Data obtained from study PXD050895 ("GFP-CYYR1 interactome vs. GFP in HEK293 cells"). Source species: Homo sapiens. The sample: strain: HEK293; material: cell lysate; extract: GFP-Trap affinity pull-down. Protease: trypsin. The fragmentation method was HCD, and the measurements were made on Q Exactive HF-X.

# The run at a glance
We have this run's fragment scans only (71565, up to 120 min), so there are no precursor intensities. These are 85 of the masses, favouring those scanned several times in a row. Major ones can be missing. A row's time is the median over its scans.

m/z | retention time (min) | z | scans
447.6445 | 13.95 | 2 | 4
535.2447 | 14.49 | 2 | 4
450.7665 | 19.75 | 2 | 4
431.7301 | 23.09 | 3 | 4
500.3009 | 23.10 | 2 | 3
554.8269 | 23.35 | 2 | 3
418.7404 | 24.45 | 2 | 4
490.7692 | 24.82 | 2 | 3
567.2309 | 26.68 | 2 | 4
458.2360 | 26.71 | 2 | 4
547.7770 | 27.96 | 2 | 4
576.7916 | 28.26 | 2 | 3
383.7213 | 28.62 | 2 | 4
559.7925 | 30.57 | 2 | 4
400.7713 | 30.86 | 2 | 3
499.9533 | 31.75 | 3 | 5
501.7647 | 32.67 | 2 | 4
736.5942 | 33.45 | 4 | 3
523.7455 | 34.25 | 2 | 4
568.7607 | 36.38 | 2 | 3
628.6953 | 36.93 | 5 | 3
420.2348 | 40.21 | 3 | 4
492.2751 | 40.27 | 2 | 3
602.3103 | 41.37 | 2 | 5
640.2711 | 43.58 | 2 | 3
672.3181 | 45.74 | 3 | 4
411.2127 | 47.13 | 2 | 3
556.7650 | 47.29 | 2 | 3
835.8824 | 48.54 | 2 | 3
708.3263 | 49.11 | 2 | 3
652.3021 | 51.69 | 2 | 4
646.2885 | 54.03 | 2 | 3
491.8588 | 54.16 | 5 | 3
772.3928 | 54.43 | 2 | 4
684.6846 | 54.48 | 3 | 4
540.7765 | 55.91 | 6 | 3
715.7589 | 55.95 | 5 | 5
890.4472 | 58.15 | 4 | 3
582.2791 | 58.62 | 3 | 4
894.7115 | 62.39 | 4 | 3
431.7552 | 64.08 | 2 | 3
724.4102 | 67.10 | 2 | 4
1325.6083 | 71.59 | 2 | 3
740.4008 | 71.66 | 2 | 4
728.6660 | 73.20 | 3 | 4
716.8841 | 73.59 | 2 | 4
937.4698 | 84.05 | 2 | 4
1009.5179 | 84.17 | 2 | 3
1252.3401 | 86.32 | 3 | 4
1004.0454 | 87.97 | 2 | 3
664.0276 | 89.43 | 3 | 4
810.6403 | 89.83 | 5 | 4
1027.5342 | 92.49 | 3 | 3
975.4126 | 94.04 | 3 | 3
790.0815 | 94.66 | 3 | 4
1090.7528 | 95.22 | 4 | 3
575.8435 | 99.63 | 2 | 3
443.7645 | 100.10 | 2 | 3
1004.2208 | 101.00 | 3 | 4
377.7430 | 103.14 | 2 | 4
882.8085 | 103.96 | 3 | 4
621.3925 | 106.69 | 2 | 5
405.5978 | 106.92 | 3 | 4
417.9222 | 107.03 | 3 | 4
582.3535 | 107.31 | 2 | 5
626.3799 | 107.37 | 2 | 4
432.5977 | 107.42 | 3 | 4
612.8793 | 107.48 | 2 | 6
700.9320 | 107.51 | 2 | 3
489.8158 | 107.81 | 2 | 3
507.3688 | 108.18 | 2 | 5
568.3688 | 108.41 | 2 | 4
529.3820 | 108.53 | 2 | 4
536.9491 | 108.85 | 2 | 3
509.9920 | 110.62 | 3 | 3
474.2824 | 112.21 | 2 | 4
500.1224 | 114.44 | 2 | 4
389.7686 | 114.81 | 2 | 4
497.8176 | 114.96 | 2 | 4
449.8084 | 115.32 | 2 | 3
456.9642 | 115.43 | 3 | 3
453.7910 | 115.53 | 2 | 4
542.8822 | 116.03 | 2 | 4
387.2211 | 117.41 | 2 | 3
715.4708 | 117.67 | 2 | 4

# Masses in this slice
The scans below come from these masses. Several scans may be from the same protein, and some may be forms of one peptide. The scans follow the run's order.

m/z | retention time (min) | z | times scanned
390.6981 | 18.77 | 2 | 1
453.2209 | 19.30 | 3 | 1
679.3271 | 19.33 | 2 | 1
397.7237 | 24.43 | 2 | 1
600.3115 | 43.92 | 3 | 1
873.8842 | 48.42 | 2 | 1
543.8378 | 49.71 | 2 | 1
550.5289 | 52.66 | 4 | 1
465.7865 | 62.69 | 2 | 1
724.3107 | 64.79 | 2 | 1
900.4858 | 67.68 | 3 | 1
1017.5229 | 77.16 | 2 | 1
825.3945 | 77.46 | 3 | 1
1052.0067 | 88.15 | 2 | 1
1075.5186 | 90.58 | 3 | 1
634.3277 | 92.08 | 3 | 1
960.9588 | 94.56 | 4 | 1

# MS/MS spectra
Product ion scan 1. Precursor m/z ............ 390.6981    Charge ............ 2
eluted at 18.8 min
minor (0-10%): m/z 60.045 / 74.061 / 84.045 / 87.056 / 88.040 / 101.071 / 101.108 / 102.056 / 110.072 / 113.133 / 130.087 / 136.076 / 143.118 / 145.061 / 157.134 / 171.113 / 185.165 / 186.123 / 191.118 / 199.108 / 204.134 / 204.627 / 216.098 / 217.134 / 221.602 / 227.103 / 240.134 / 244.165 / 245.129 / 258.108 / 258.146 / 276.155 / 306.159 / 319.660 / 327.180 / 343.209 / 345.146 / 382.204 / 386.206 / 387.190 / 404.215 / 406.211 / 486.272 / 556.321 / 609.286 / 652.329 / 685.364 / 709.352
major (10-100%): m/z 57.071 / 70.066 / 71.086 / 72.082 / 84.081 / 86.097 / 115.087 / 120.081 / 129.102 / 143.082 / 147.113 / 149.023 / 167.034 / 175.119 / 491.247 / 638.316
Ions assigned: 115.087 [a2]; 120.081 [imm(F)]; 84.081 [imm(K-NH3)]; 143.082 [b2]; 129.102 [y1-H2O]; 147.113 [y1]; 638.316 [y5]; 491.247 [y4]; 130.087 [y1-NH3]; 101.071 [imm(Q)]; 60.045 [imm(S)]; 276.155 [y2]; 709.352 [y6]; 319.660 [y5++]; 84.045 [imm(E-H2O)]; 258.146 [y2-H2O]; 387.190 [y3-NH3]; 101.108 [imm(K)]; 102.056 [imm(E)]; 404.215 [y3]; 386.206 [y3-H2O]
Assignment: AAFSQEK
Probability correct: 0.99

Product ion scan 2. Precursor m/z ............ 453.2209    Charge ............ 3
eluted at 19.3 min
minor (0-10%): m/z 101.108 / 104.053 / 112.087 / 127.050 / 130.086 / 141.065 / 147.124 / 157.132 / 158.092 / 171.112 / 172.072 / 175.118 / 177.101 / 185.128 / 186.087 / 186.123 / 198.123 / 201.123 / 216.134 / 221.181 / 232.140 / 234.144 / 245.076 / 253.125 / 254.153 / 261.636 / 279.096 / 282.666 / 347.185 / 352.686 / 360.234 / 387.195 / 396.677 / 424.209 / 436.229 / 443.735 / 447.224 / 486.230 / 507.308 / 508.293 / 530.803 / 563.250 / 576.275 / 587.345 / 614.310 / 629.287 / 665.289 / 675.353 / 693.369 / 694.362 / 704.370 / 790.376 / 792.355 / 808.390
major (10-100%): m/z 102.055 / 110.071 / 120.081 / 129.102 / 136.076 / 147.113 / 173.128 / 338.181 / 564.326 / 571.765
Ions assigned: 129.102 [y1-H2O]; 136.076 [imm(Y)]; 571.765 [y10++]; 564.326 [y5]; 102.055 [imm(E)]; 147.113 [y1]; 120.081 [imm(F)]; 338.181 [y6-H2O++]; 282.666 [y5++]; 693.369 [y6]; 360.234 [y3]; 172.072 [int(GN)]; 507.308 [y4]; 216.134 [b2]; 808.390 [y7]; 665.289 [b6]; 130.086 [y1-NH3]; 347.185 [y6++]; 447.224 [parent-H2O+++]; 563.250 [y10-NH3++]; 387.195 [b4]; 198.123 [b2-H2O]; 486.230 [y8++]; 254.153 [y4++]; 186.123 [int(KG)]; 279.096 [int(YD)]; 675.353 [y6-H2O]; 245.076 [int(DE)]; 101.108 [imm(K)]; 112.087 [imm(R-NH3)]; 424.209 [y11+++]; 790.376 [y7-H2O]
Assignment: SKGNYDEGFGRK
Probability correct: 0.99

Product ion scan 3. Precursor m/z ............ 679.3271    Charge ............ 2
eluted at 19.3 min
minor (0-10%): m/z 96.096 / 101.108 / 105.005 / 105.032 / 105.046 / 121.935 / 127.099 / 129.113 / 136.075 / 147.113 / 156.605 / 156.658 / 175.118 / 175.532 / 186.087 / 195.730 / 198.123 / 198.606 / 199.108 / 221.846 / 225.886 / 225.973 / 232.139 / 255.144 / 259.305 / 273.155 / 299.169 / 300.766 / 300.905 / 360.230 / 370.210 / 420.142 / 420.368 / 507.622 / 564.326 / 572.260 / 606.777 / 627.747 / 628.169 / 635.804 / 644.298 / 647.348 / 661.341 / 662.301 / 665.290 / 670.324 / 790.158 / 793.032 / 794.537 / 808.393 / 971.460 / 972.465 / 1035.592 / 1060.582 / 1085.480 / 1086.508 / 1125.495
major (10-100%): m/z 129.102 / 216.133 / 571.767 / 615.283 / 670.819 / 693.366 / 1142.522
Same neutral mass as scan 2, at another charge and at about the same time. The peaks in common include that scan's b2, b6, y1, y3, y5, y6, y7 and y10++.
Ions assigned: 129.102 [y1-H2O]; 1142.522 [y10]; 216.133 [b2]; 571.767 [y10++]; 670.819 [parent-NH3++]; 693.366 [y6]; 564.326 [y5]; 808.393 [y7]; 670.324 [parent-H2O++]; 972.465 [y8 iso1]; 635.804 [y11++]; 971.460 [y8]; 665.290 [b6]; 198.123 [b2-H2O]; 147.113 [y1]; 129.113 [imm(R)]; 1085.480 [y9]; 255.144 [b3-H2O]; 199.108 [b2-NH3]; 360.230 [y3]; 136.075 [imm(Y)]; 273.155 [b3]; 1125.495 [y10-NH3]; 101.108 [imm(K)]
Assignment: SKGNYDEGFGRK
Probability correct: 0.99

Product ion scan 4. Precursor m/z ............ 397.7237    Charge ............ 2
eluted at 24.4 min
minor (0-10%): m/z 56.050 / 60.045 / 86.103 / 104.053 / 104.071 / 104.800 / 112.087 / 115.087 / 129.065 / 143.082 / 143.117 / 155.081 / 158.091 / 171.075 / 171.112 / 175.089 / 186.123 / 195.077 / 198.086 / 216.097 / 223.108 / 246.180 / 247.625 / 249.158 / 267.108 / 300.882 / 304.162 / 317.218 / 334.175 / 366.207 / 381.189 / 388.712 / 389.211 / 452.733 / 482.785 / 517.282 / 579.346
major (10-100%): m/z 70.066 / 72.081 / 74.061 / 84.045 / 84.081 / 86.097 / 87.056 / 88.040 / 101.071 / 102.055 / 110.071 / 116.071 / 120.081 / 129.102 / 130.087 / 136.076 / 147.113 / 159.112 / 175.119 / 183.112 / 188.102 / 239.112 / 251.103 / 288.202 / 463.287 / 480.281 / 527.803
Ions assigned: 129.102 [y1-H2O]; 72.081 [imm(V)]; 136.076 [imm(Y)]; 84.081 [imm(K-NH3)]; 147.113 [y1]; 87.056 [a1]; 130.087 [y1-NH3]; 480.281 [y4]; 188.102 [a2]; 74.061 [imm(T)]; 246.180 [y2]; 579.346 [y5]; 216.097 [b2]; 389.211 [parent-NH3++]; 334.175 [int(VYA)]; 317.218 [y3]; 198.086 [b2-H2O]
Assignment: NTVYAVK
Probability correct: 0.99

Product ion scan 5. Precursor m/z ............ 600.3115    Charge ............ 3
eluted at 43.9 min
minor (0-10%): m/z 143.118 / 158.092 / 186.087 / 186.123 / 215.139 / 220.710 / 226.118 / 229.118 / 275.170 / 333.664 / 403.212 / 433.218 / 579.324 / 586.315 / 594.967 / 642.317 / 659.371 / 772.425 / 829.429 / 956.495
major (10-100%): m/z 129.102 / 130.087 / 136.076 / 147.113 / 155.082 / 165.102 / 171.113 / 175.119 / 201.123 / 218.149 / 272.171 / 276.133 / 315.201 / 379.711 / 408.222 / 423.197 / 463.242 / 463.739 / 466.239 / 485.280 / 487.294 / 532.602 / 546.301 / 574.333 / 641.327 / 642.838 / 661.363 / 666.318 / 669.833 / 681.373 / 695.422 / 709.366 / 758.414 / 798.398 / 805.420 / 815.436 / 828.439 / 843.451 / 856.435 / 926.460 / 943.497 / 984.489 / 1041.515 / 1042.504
Ions assigned: 129.102 [y1-H2O]; 136.076 [imm(Y)]; 758.414 [b8]; 856.435 [y15++]; 147.113 [y1]; 1041.515 [y8]; 641.327 [b7-H2O]; 130.087 [y1-NH3]; 642.838 [y11++]; 487.294 [y4-H2O]; 642.317 [b7-NH3]
Assignment: SNLISGSVMYIEEKTK
Probability correct: 0.40
Next best: TLGAPASSERSAAGGRGPR picked at isotope +1 - 0.05
Another sequence also explains some of the peaks.

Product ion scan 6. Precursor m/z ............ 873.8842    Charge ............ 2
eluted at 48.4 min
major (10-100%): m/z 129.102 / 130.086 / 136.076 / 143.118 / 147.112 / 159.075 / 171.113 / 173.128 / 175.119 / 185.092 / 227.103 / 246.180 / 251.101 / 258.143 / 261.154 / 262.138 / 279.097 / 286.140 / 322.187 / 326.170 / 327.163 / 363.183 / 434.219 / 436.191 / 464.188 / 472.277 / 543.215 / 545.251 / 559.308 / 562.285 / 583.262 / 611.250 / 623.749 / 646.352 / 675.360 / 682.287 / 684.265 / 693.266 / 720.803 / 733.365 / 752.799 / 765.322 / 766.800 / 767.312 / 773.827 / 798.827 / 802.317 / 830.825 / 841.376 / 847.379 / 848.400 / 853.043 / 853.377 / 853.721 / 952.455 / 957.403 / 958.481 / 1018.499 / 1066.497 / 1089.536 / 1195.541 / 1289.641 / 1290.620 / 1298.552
Ions assigned: 129.102 [y1-H2O]; 147.112 [y1]; 286.140 [b3]; 136.076 [imm(Y)]; 143.118 [a2]; 171.113 [b2]; 562.285 [y5]; 130.086 [y1-NH3]; 434.219 [y4]; 1298.552 [y11]; 363.183 [y3]; 262.138 [y2]; 545.251 [y5-NH3]; 675.360 [y6]; 1066.497 [y9]; 258.143 [a3]; 1195.541 [y10]; 952.455 [y8]
Assignment: VADYCENNYIQATDK
Probability correct: 0.99

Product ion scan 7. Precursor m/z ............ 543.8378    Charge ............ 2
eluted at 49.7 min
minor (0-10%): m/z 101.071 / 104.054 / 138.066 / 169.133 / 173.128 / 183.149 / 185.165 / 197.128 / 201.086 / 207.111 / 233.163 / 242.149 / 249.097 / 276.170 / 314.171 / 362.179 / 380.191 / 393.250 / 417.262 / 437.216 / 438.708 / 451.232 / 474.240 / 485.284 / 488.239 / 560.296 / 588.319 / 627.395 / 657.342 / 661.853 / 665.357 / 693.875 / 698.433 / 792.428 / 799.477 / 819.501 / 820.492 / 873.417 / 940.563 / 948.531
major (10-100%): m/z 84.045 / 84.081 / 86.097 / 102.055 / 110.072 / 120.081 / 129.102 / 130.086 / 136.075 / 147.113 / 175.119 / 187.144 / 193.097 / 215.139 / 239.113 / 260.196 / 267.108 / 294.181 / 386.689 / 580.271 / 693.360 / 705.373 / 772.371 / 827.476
Ions assigned: 86.097 [imm(L/I)]; 129.102 [y1-H2O]; 147.113 [y1]; 120.081 [imm(F)]; 84.081 [imm(K-NH3)]; 130.086 [y1-NH3]; 827.476 [b7]; 260.196 [y2]; 102.055 [imm(E)]; 84.045 [imm(E-H2O)]; 698.433 [b6]; 799.477 [a7]; 940.563 [b8]; 314.171 [int(LAE)]; 417.262 [b3]; 627.395 [b5]
Assignment: RFIPLAELK
Probability correct: 0.98

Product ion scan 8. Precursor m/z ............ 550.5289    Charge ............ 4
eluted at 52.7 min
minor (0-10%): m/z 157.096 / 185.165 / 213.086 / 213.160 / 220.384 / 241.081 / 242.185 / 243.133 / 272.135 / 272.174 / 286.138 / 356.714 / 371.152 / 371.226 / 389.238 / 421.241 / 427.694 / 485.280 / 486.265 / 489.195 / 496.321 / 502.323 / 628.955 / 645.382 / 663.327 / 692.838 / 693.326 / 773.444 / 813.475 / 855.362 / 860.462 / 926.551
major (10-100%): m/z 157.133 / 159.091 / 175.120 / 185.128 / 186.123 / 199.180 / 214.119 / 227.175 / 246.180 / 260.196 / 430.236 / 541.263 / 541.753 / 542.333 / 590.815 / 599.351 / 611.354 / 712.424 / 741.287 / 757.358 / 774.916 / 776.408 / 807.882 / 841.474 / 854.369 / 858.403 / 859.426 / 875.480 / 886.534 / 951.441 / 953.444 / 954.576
Ions assigned: 157.133 [a2]; 858.403 [y15++]; 159.091 [imm(W)]; 185.128 [b2]; 807.882 [y14++]; 859.426 [b15++]; 175.120 [y1]; 757.358 [y13++]; 951.441 [y16++]; 692.838 [y12++]
Assignment: IAIWTTECENREAVTHIGR
Probability correct: 0.90

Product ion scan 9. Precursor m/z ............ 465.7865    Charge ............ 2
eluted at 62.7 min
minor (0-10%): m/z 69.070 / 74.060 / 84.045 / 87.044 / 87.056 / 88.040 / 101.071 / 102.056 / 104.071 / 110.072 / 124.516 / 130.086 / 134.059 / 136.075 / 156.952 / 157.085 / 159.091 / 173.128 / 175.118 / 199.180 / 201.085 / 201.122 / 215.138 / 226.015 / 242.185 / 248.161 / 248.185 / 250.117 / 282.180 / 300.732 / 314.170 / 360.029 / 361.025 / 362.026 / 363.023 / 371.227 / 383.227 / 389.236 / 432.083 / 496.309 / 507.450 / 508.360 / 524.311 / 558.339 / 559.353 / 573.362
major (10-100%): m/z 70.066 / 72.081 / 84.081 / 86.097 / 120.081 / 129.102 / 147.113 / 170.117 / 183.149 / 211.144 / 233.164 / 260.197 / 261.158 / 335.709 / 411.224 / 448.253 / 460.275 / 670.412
Against scan 7, the neutral mass is about 156.10 Da lighter. Recurring here: that scan's y1 and y2. Moved by the same mass: that scan's b3 to 261.158 (b2 here).
Ions assigned: 86.097 [imm(L/I)]; 120.081 [imm(F)]; 233.164 [a2]; 670.412 [y6]; 335.709 [y6++]; 70.066 [imm(P)]; 411.224 [int(PLAE)]; 460.275 [y4]; 129.102 [y1-H2O]; 183.149 [int(IP-CO)]; 147.113 [y1]; 260.197 [y2]; 211.144 [int(IP)]; 261.158 [b2]; 84.081 [imm(K-NH3)]; 573.362 [y5]; 282.180 [int(PLA)]; 102.056 [imm(E)]; 130.086 [y1-NH3]; 314.170 [int(LAE)]; 84.045 [imm(E-H2O)]; 371.227 [y3-H2O]; 389.236 [y3]; 201.085 [int(AE)]; 242.185 [y2-H2O]
Assignment: FIPLAELK
Probability correct: 0.99

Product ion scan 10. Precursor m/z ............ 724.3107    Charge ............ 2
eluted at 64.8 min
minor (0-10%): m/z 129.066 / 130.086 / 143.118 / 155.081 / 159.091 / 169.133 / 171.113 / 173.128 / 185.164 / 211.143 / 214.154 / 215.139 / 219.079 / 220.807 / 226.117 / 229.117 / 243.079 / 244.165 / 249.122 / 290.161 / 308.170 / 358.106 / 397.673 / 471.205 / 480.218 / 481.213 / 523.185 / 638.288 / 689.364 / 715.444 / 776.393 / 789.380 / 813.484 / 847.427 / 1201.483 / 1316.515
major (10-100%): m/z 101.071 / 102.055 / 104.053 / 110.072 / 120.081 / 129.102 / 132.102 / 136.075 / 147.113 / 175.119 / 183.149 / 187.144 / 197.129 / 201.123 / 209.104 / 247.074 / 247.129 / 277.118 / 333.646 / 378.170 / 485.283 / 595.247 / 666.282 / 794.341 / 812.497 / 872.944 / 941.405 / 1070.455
Ions assigned: 120.081 [imm(F)]; 794.341 [b8]; 247.129 [y2]; 277.118 [int(FE)]; 110.072 [imm(H)]; 1070.455 [b10]; 247.074 [int(MD)]; 104.053 [imm(M)]; 101.071 [imm(Q)]; 102.055 [imm(E)]; 941.405 [b9]; 132.102 [y1]; 666.282 [b7]; 595.247 [b6]; 333.646 [b7++]; 209.104 [b2]; 378.170 [y3]; 249.122 [int(FE-CO)]; 1316.515 [b12]; 229.117 [y2-H2O]; 143.118 [int(AV-CO)]; 397.673 [b8++]; 471.205 [b9++]; 308.170 [b3]; 523.185 [int(FEMD)]; 638.288 [a7]; 480.218 [b5]; 1201.483 [b11]; 219.079 [int(MD-CO)]; 171.113 [int(AV)]; 290.161 [b3-H2O]
Assignment: HAVGDDAQFEMDI
Probability correct: 0.99

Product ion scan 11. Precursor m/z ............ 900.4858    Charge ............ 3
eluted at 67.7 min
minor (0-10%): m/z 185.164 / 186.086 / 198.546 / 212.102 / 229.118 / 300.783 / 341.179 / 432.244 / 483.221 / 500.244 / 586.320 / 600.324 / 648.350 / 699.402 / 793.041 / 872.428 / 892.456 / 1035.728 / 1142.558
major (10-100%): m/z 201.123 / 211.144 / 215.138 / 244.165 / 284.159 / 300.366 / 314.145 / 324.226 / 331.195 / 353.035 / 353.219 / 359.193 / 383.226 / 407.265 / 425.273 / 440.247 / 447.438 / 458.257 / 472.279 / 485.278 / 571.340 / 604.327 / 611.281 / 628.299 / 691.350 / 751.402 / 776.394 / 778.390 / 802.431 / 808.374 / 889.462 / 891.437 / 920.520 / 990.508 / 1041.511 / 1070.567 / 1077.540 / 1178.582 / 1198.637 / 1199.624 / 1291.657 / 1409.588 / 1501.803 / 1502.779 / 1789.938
Ions assigned: 1178.582 [y12]; 802.431 [y8]; 211.144 [int(PL)]; 1077.540 [y11]; 889.462 [y9]; 990.508 [y10]; 1501.803 [y15]; 1198.637 [b13]; 1291.657 [y13]; 244.165 [y2]; 331.195 [y3]; 324.226 [int(PLI)]; 425.273 [int(PLIT)]; 1199.624 [y25++]; 383.226 [b4-H2O]; 284.159 [b3-H2O]; 485.278 [y5-H2O]; 751.402 [y15++]; 571.340 [b6]; 1070.567 [b11]; 359.193 [int(STVA)]; 201.123 [b2]; 472.279 [b5]; 604.327 [y6]; 215.138 [int(IT)]; 314.145 [int(NAGA)]; 586.320 [y6-H2O]; 432.244 [y4]; 872.428 [y9-NH3]; 699.402 [b7]; 186.086 [int(NA)]
Assignment: ISTVAVQSVNAGAPLITSTSPTTATSPK
Probability correct: 0.99

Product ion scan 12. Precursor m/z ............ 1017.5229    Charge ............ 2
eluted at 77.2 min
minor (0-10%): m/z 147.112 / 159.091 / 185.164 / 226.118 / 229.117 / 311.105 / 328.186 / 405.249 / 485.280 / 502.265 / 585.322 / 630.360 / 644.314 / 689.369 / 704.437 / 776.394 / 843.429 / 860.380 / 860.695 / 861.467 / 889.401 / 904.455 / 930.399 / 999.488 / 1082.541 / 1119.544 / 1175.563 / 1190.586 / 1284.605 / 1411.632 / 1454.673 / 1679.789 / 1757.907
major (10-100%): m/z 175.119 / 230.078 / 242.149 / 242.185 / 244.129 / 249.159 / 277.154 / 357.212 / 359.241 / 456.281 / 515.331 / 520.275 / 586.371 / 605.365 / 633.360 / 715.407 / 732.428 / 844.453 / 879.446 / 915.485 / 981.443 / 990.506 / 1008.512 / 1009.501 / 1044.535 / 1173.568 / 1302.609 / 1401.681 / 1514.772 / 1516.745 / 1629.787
Ions assigned: 1302.609 [y12]; 1401.681 [y13]; 879.446 [y16++]; 1173.568 [y11]; 520.275 [b4]; 1629.787 [y15]; 633.360 [b5]; 175.119 [y1]; 915.485 [y9]; 732.428 [b6]; 1044.535 [y10]; 249.159 [a2]; 844.453 [y8]; 1514.772 [y14]; 359.241 [y3]; 1008.512 [parent-H2O++]; 586.371 [y6]; 456.281 [int(KDLV)]; 715.407 [y7]; 515.331 [y5]; 357.212 [int(LKD)]; 244.129 [int(KD)]; 605.365 [a5]; 242.185 [int(LK)]; 277.154 [b2]; 990.506 [b8]; 1190.586 [b10]; 328.186 [int(DLV)]; 1119.544 [b9]; 1284.605 [y12-H2O]; 405.249 [b3]; 861.467 [b7]; 229.117 [int(DL)]; 1757.907 [y16]; 502.265 [b4-H2O]
Assignment: YLKDLVEEEAEEAGVALR
Probability correct: 0.99

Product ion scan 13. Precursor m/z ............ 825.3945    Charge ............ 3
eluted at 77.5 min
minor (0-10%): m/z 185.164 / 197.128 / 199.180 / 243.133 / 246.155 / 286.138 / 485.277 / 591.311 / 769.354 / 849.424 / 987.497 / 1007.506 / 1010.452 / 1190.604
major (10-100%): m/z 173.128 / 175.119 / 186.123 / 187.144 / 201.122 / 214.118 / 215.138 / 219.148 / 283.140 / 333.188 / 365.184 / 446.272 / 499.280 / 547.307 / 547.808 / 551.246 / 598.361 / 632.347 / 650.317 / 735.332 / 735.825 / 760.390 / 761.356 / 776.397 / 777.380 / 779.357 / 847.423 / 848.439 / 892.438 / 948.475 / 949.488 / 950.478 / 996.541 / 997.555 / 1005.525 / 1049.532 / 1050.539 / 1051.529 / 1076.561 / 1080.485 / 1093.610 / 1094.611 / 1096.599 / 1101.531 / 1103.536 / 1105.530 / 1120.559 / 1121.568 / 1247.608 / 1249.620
Ions assigned: 892.438 [y8]; 779.357 [y7]; 1005.525 [y9]; 650.317 [y6]; 551.246 [y5]; 1076.561 [y10]; 761.356 [y7-H2O]; 735.332 [b14++]; 777.380 [b7]; 1247.608 [y12]; 1080.485 [b10]; 365.184 [y3]; 591.311 [b5]; 1190.604 [y11]; 286.138 [int(EVG)]
Assignment: YGKELGEDSTFGNALIEVGESMK
Probability correct: 0.99

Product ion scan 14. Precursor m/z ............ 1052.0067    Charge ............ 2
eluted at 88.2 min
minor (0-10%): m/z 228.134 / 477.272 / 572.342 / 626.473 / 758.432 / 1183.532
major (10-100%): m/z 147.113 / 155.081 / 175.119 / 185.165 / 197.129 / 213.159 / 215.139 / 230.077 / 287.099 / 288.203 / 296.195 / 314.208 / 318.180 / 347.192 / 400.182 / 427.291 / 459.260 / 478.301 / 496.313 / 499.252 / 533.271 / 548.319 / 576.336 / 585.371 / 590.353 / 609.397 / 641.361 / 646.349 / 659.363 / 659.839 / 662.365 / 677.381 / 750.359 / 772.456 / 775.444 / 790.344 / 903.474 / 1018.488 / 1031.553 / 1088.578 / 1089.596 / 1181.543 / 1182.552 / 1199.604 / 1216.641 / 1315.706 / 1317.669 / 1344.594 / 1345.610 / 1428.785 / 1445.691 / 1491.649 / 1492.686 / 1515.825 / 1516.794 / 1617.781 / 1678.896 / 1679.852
Ions assigned: 185.165 [a2]; 213.159 [b2]; 533.271 [y4]; 1491.649 [y11]; 1344.594 [y10]; 1182.552 [y9 iso1]; 347.192 [y3]; 646.349 [y5]; 1181.543 [y9]; 499.252 [b5]; 1018.488 [y8]; 147.113 [y1]
Assignment: VINDGLFYYEQDLWAEK
Probability correct: 0.90

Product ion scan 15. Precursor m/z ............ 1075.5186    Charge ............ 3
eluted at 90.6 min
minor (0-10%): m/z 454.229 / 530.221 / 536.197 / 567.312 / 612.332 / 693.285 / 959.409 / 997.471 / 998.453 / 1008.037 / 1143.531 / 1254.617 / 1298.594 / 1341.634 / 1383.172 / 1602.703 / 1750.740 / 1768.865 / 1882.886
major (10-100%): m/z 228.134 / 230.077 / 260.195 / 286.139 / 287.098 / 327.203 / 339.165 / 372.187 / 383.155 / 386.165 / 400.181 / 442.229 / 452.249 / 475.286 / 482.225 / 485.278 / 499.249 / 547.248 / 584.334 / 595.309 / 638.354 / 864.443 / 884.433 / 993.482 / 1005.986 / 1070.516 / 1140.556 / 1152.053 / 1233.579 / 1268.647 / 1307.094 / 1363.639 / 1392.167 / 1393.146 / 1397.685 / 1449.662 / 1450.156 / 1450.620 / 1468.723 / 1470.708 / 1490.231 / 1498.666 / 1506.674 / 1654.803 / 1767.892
Relative to scan 14, the neutral mass is about 1121.54 Da heavier. The peaks in common include scan 14's b5. Moved by the same mass: that scan's y1 to 1268.647 (y10 here), y3 to 1468.723 (y12 here), y4 to 1654.803 (y13 here), y5 to 1767.892 (y14 here).
Ions assigned: 864.443 [y7]; 1307.094 [y20++]; 1233.579 [y19++]; 1152.053 [y18++]; 287.098 [int(NDG)]; 230.077 [int(ND)]; 1468.723 [y12]; 400.181 [int(INDG)]; 1140.556 [y9]; 499.249 [b5]; 1070.516 [y17++]; 1506.674 [y24++]; 1654.803 [y13]; 1268.647 [y10]; 993.482 [y8]; 1397.685 [y11]; 475.286 [y4]; 1450.156 [y23++ iso1]; 638.354 [y5]; 1392.167 [y22++]; 260.195 [y2]; 286.139 [int(DGL)]; 482.225 [b5-NH3]; 327.203 [b3]; 584.334 [a6]; 442.229 [b4]; 1005.986 [y16++]; 595.309 [b6-NH3]; 228.134 [int(IN)]; 1363.639 [y21++]; 1449.662 [y23++]; 1767.892 [y14]; 1882.886 [y15]; 1383.172 [y22-H2O++]; 997.471 [y16-NH3++]; 612.332 [b6]; 536.197 [int(YEQD)]; 1298.594 [y20-NH3++]; 1143.531 [y18-NH3++]
Assignment: VINDGLFYYEQDLWAEKFEPEYSQIK
Probability correct: 0.99

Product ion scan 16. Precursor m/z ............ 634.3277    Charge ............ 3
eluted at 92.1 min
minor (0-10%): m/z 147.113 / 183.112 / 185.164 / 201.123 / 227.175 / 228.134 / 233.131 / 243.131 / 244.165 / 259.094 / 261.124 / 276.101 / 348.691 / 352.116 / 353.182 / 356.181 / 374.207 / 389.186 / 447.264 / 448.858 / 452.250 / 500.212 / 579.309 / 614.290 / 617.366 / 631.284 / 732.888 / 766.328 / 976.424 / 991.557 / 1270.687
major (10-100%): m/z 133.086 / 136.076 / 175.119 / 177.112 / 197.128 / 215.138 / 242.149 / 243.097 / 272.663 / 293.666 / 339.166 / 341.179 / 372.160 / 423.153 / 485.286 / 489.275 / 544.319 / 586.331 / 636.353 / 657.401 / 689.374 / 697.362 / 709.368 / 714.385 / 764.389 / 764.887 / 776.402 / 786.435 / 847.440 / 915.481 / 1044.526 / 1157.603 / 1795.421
Ions assigned: 544.319 [y5]; 243.097 [b2]; 1044.526 [y9]; 272.663 [y5++]; 175.119 [y1]; 764.887 [y13-NH3++]; 709.368 [y12++]; 915.481 [y8]; 1157.603 [y10]; 657.401 [y6]; 764.389 [y13-H2O++]; 786.435 [y7]; 356.181 [b3]; 631.284 [b5]; 1270.687 [y11]; 447.264 [y4]; 579.309 [y10++]; 389.186 [int(LQM(+15.99))]; 374.207 [int(M(+15.99)LL)]
Assignment: (+42.01)-AELQM(+15.99)LLEEEIPSGKR
Probability correct: 0.99

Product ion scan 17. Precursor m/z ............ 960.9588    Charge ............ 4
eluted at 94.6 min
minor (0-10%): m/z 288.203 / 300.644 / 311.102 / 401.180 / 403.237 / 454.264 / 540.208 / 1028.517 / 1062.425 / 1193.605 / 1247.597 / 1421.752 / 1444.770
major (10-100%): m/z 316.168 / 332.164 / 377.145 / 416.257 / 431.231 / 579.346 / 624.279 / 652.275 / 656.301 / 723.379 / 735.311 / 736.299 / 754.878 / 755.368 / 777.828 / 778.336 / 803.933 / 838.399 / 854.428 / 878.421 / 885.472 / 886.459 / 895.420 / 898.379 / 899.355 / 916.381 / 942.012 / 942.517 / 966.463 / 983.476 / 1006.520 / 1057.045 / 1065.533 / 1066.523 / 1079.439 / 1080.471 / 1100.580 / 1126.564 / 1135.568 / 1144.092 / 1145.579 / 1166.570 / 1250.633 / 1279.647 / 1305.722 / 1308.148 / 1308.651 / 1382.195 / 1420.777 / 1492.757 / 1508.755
Ions assigned: 1144.092 [y19++]; 1100.580 [y18++]; 885.472 [y14++]; 942.517 [y15++ iso1]; 652.275 [b5]; 942.012 [y15++]; 1308.651 [y22++ iso1]; 1057.045 [y17++]; 916.381 [b7]; 803.933 [y13++]; 1006.520 [y16++]; 579.346 [y4]; 1079.439 [b8]; 1305.722 [y10]; 377.145 [int(FDN)]; 1135.568 [y19-NH3++]; 1308.148 [y22++]; 1420.777 [y11]; 1250.633 [y21++]; 624.279 [a5]; 736.299 [b6-NH3]; 899.355 [b7-NH3]; 735.311 [b6-H2O]; 898.379 [b7-H2O]; 403.237 [y6-NH3++]; 1062.425 [b8-NH3]; 1193.605 [y20++]; 311.102 [b2]; 540.208 [int(YFDN)]
Assignment: YM(+15.99)NNITYYFDNVSSTELYSVDQELLKDYIKR
Probability correct: 0.99

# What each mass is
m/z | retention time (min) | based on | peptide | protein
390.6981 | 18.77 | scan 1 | AAFSQEK | STK39
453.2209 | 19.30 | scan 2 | SKGNYDEGFGRK | LIMD2
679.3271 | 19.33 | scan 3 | SKGNYDEGFGRK | LIMD2
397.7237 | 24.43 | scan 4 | NTVYAVK | IRAK1
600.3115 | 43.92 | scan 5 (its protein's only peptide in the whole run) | SNLISGSVMYIEEKTK (only a guess) | PCYOX1, if the peptide is right (rests on one peptide)
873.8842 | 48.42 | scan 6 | VADYCENNYIQATDK | ABI1
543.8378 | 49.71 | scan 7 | RFIPLAELK | THYN1
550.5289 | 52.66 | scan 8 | IAIWTTECENREAVTHIGR | EIF4E
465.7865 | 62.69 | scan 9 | FIPLAELK | THYN1
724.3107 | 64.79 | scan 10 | HAVGDDAQFEMDI | EIF4EBP2
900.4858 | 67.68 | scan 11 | ISTVAVQSVNAGAPLITSTSPTTATSPK | ELF2 (or a close relative)
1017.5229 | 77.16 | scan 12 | YLKDLVEEEAEEAGVALR | IRAK1
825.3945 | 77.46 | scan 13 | YGKELGEDSTFGNALIEVGESMK | SH3GL3
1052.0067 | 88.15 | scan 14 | VINDGLFYYEQDLWAEK | LARP1
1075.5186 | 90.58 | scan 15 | VINDGLFYYEQDLWAEKFEPEYSQIK | LARP1
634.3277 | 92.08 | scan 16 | (+42.01)-AELQM(+15.99)LLEEEIPSGKR | ABI1
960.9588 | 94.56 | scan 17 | YM(+15.99)NNITYYFDNVSSTELYSVDQELLKDYIKR | LARP1

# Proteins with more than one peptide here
- Scans 4 and 12: 2 peptides of Interleukin-1 receptor-associated kinase 1 (IRAK1, P51617). These scans cover residues 233-239 and 433-450 of its 712 residues.
- Scans 6 and 16: 2 peptides of Abl interactor 1 (ABI1, Q8IZP0). These scans cover residues 2-17 and 29-43 of its 508 residues.
- Scans 7 and 9: 2 peptides of Thymocyte nuclear protein 1 (THYN1, Q9P016). These scans cover residues 171-179 of its 225 residues.
- Scans 14, 15 and 17: 3 peptides of La-related protein 1 (LARP1, Q6PKG0). These scans cover residues 379-409 and 678-703 of its 1096 residues.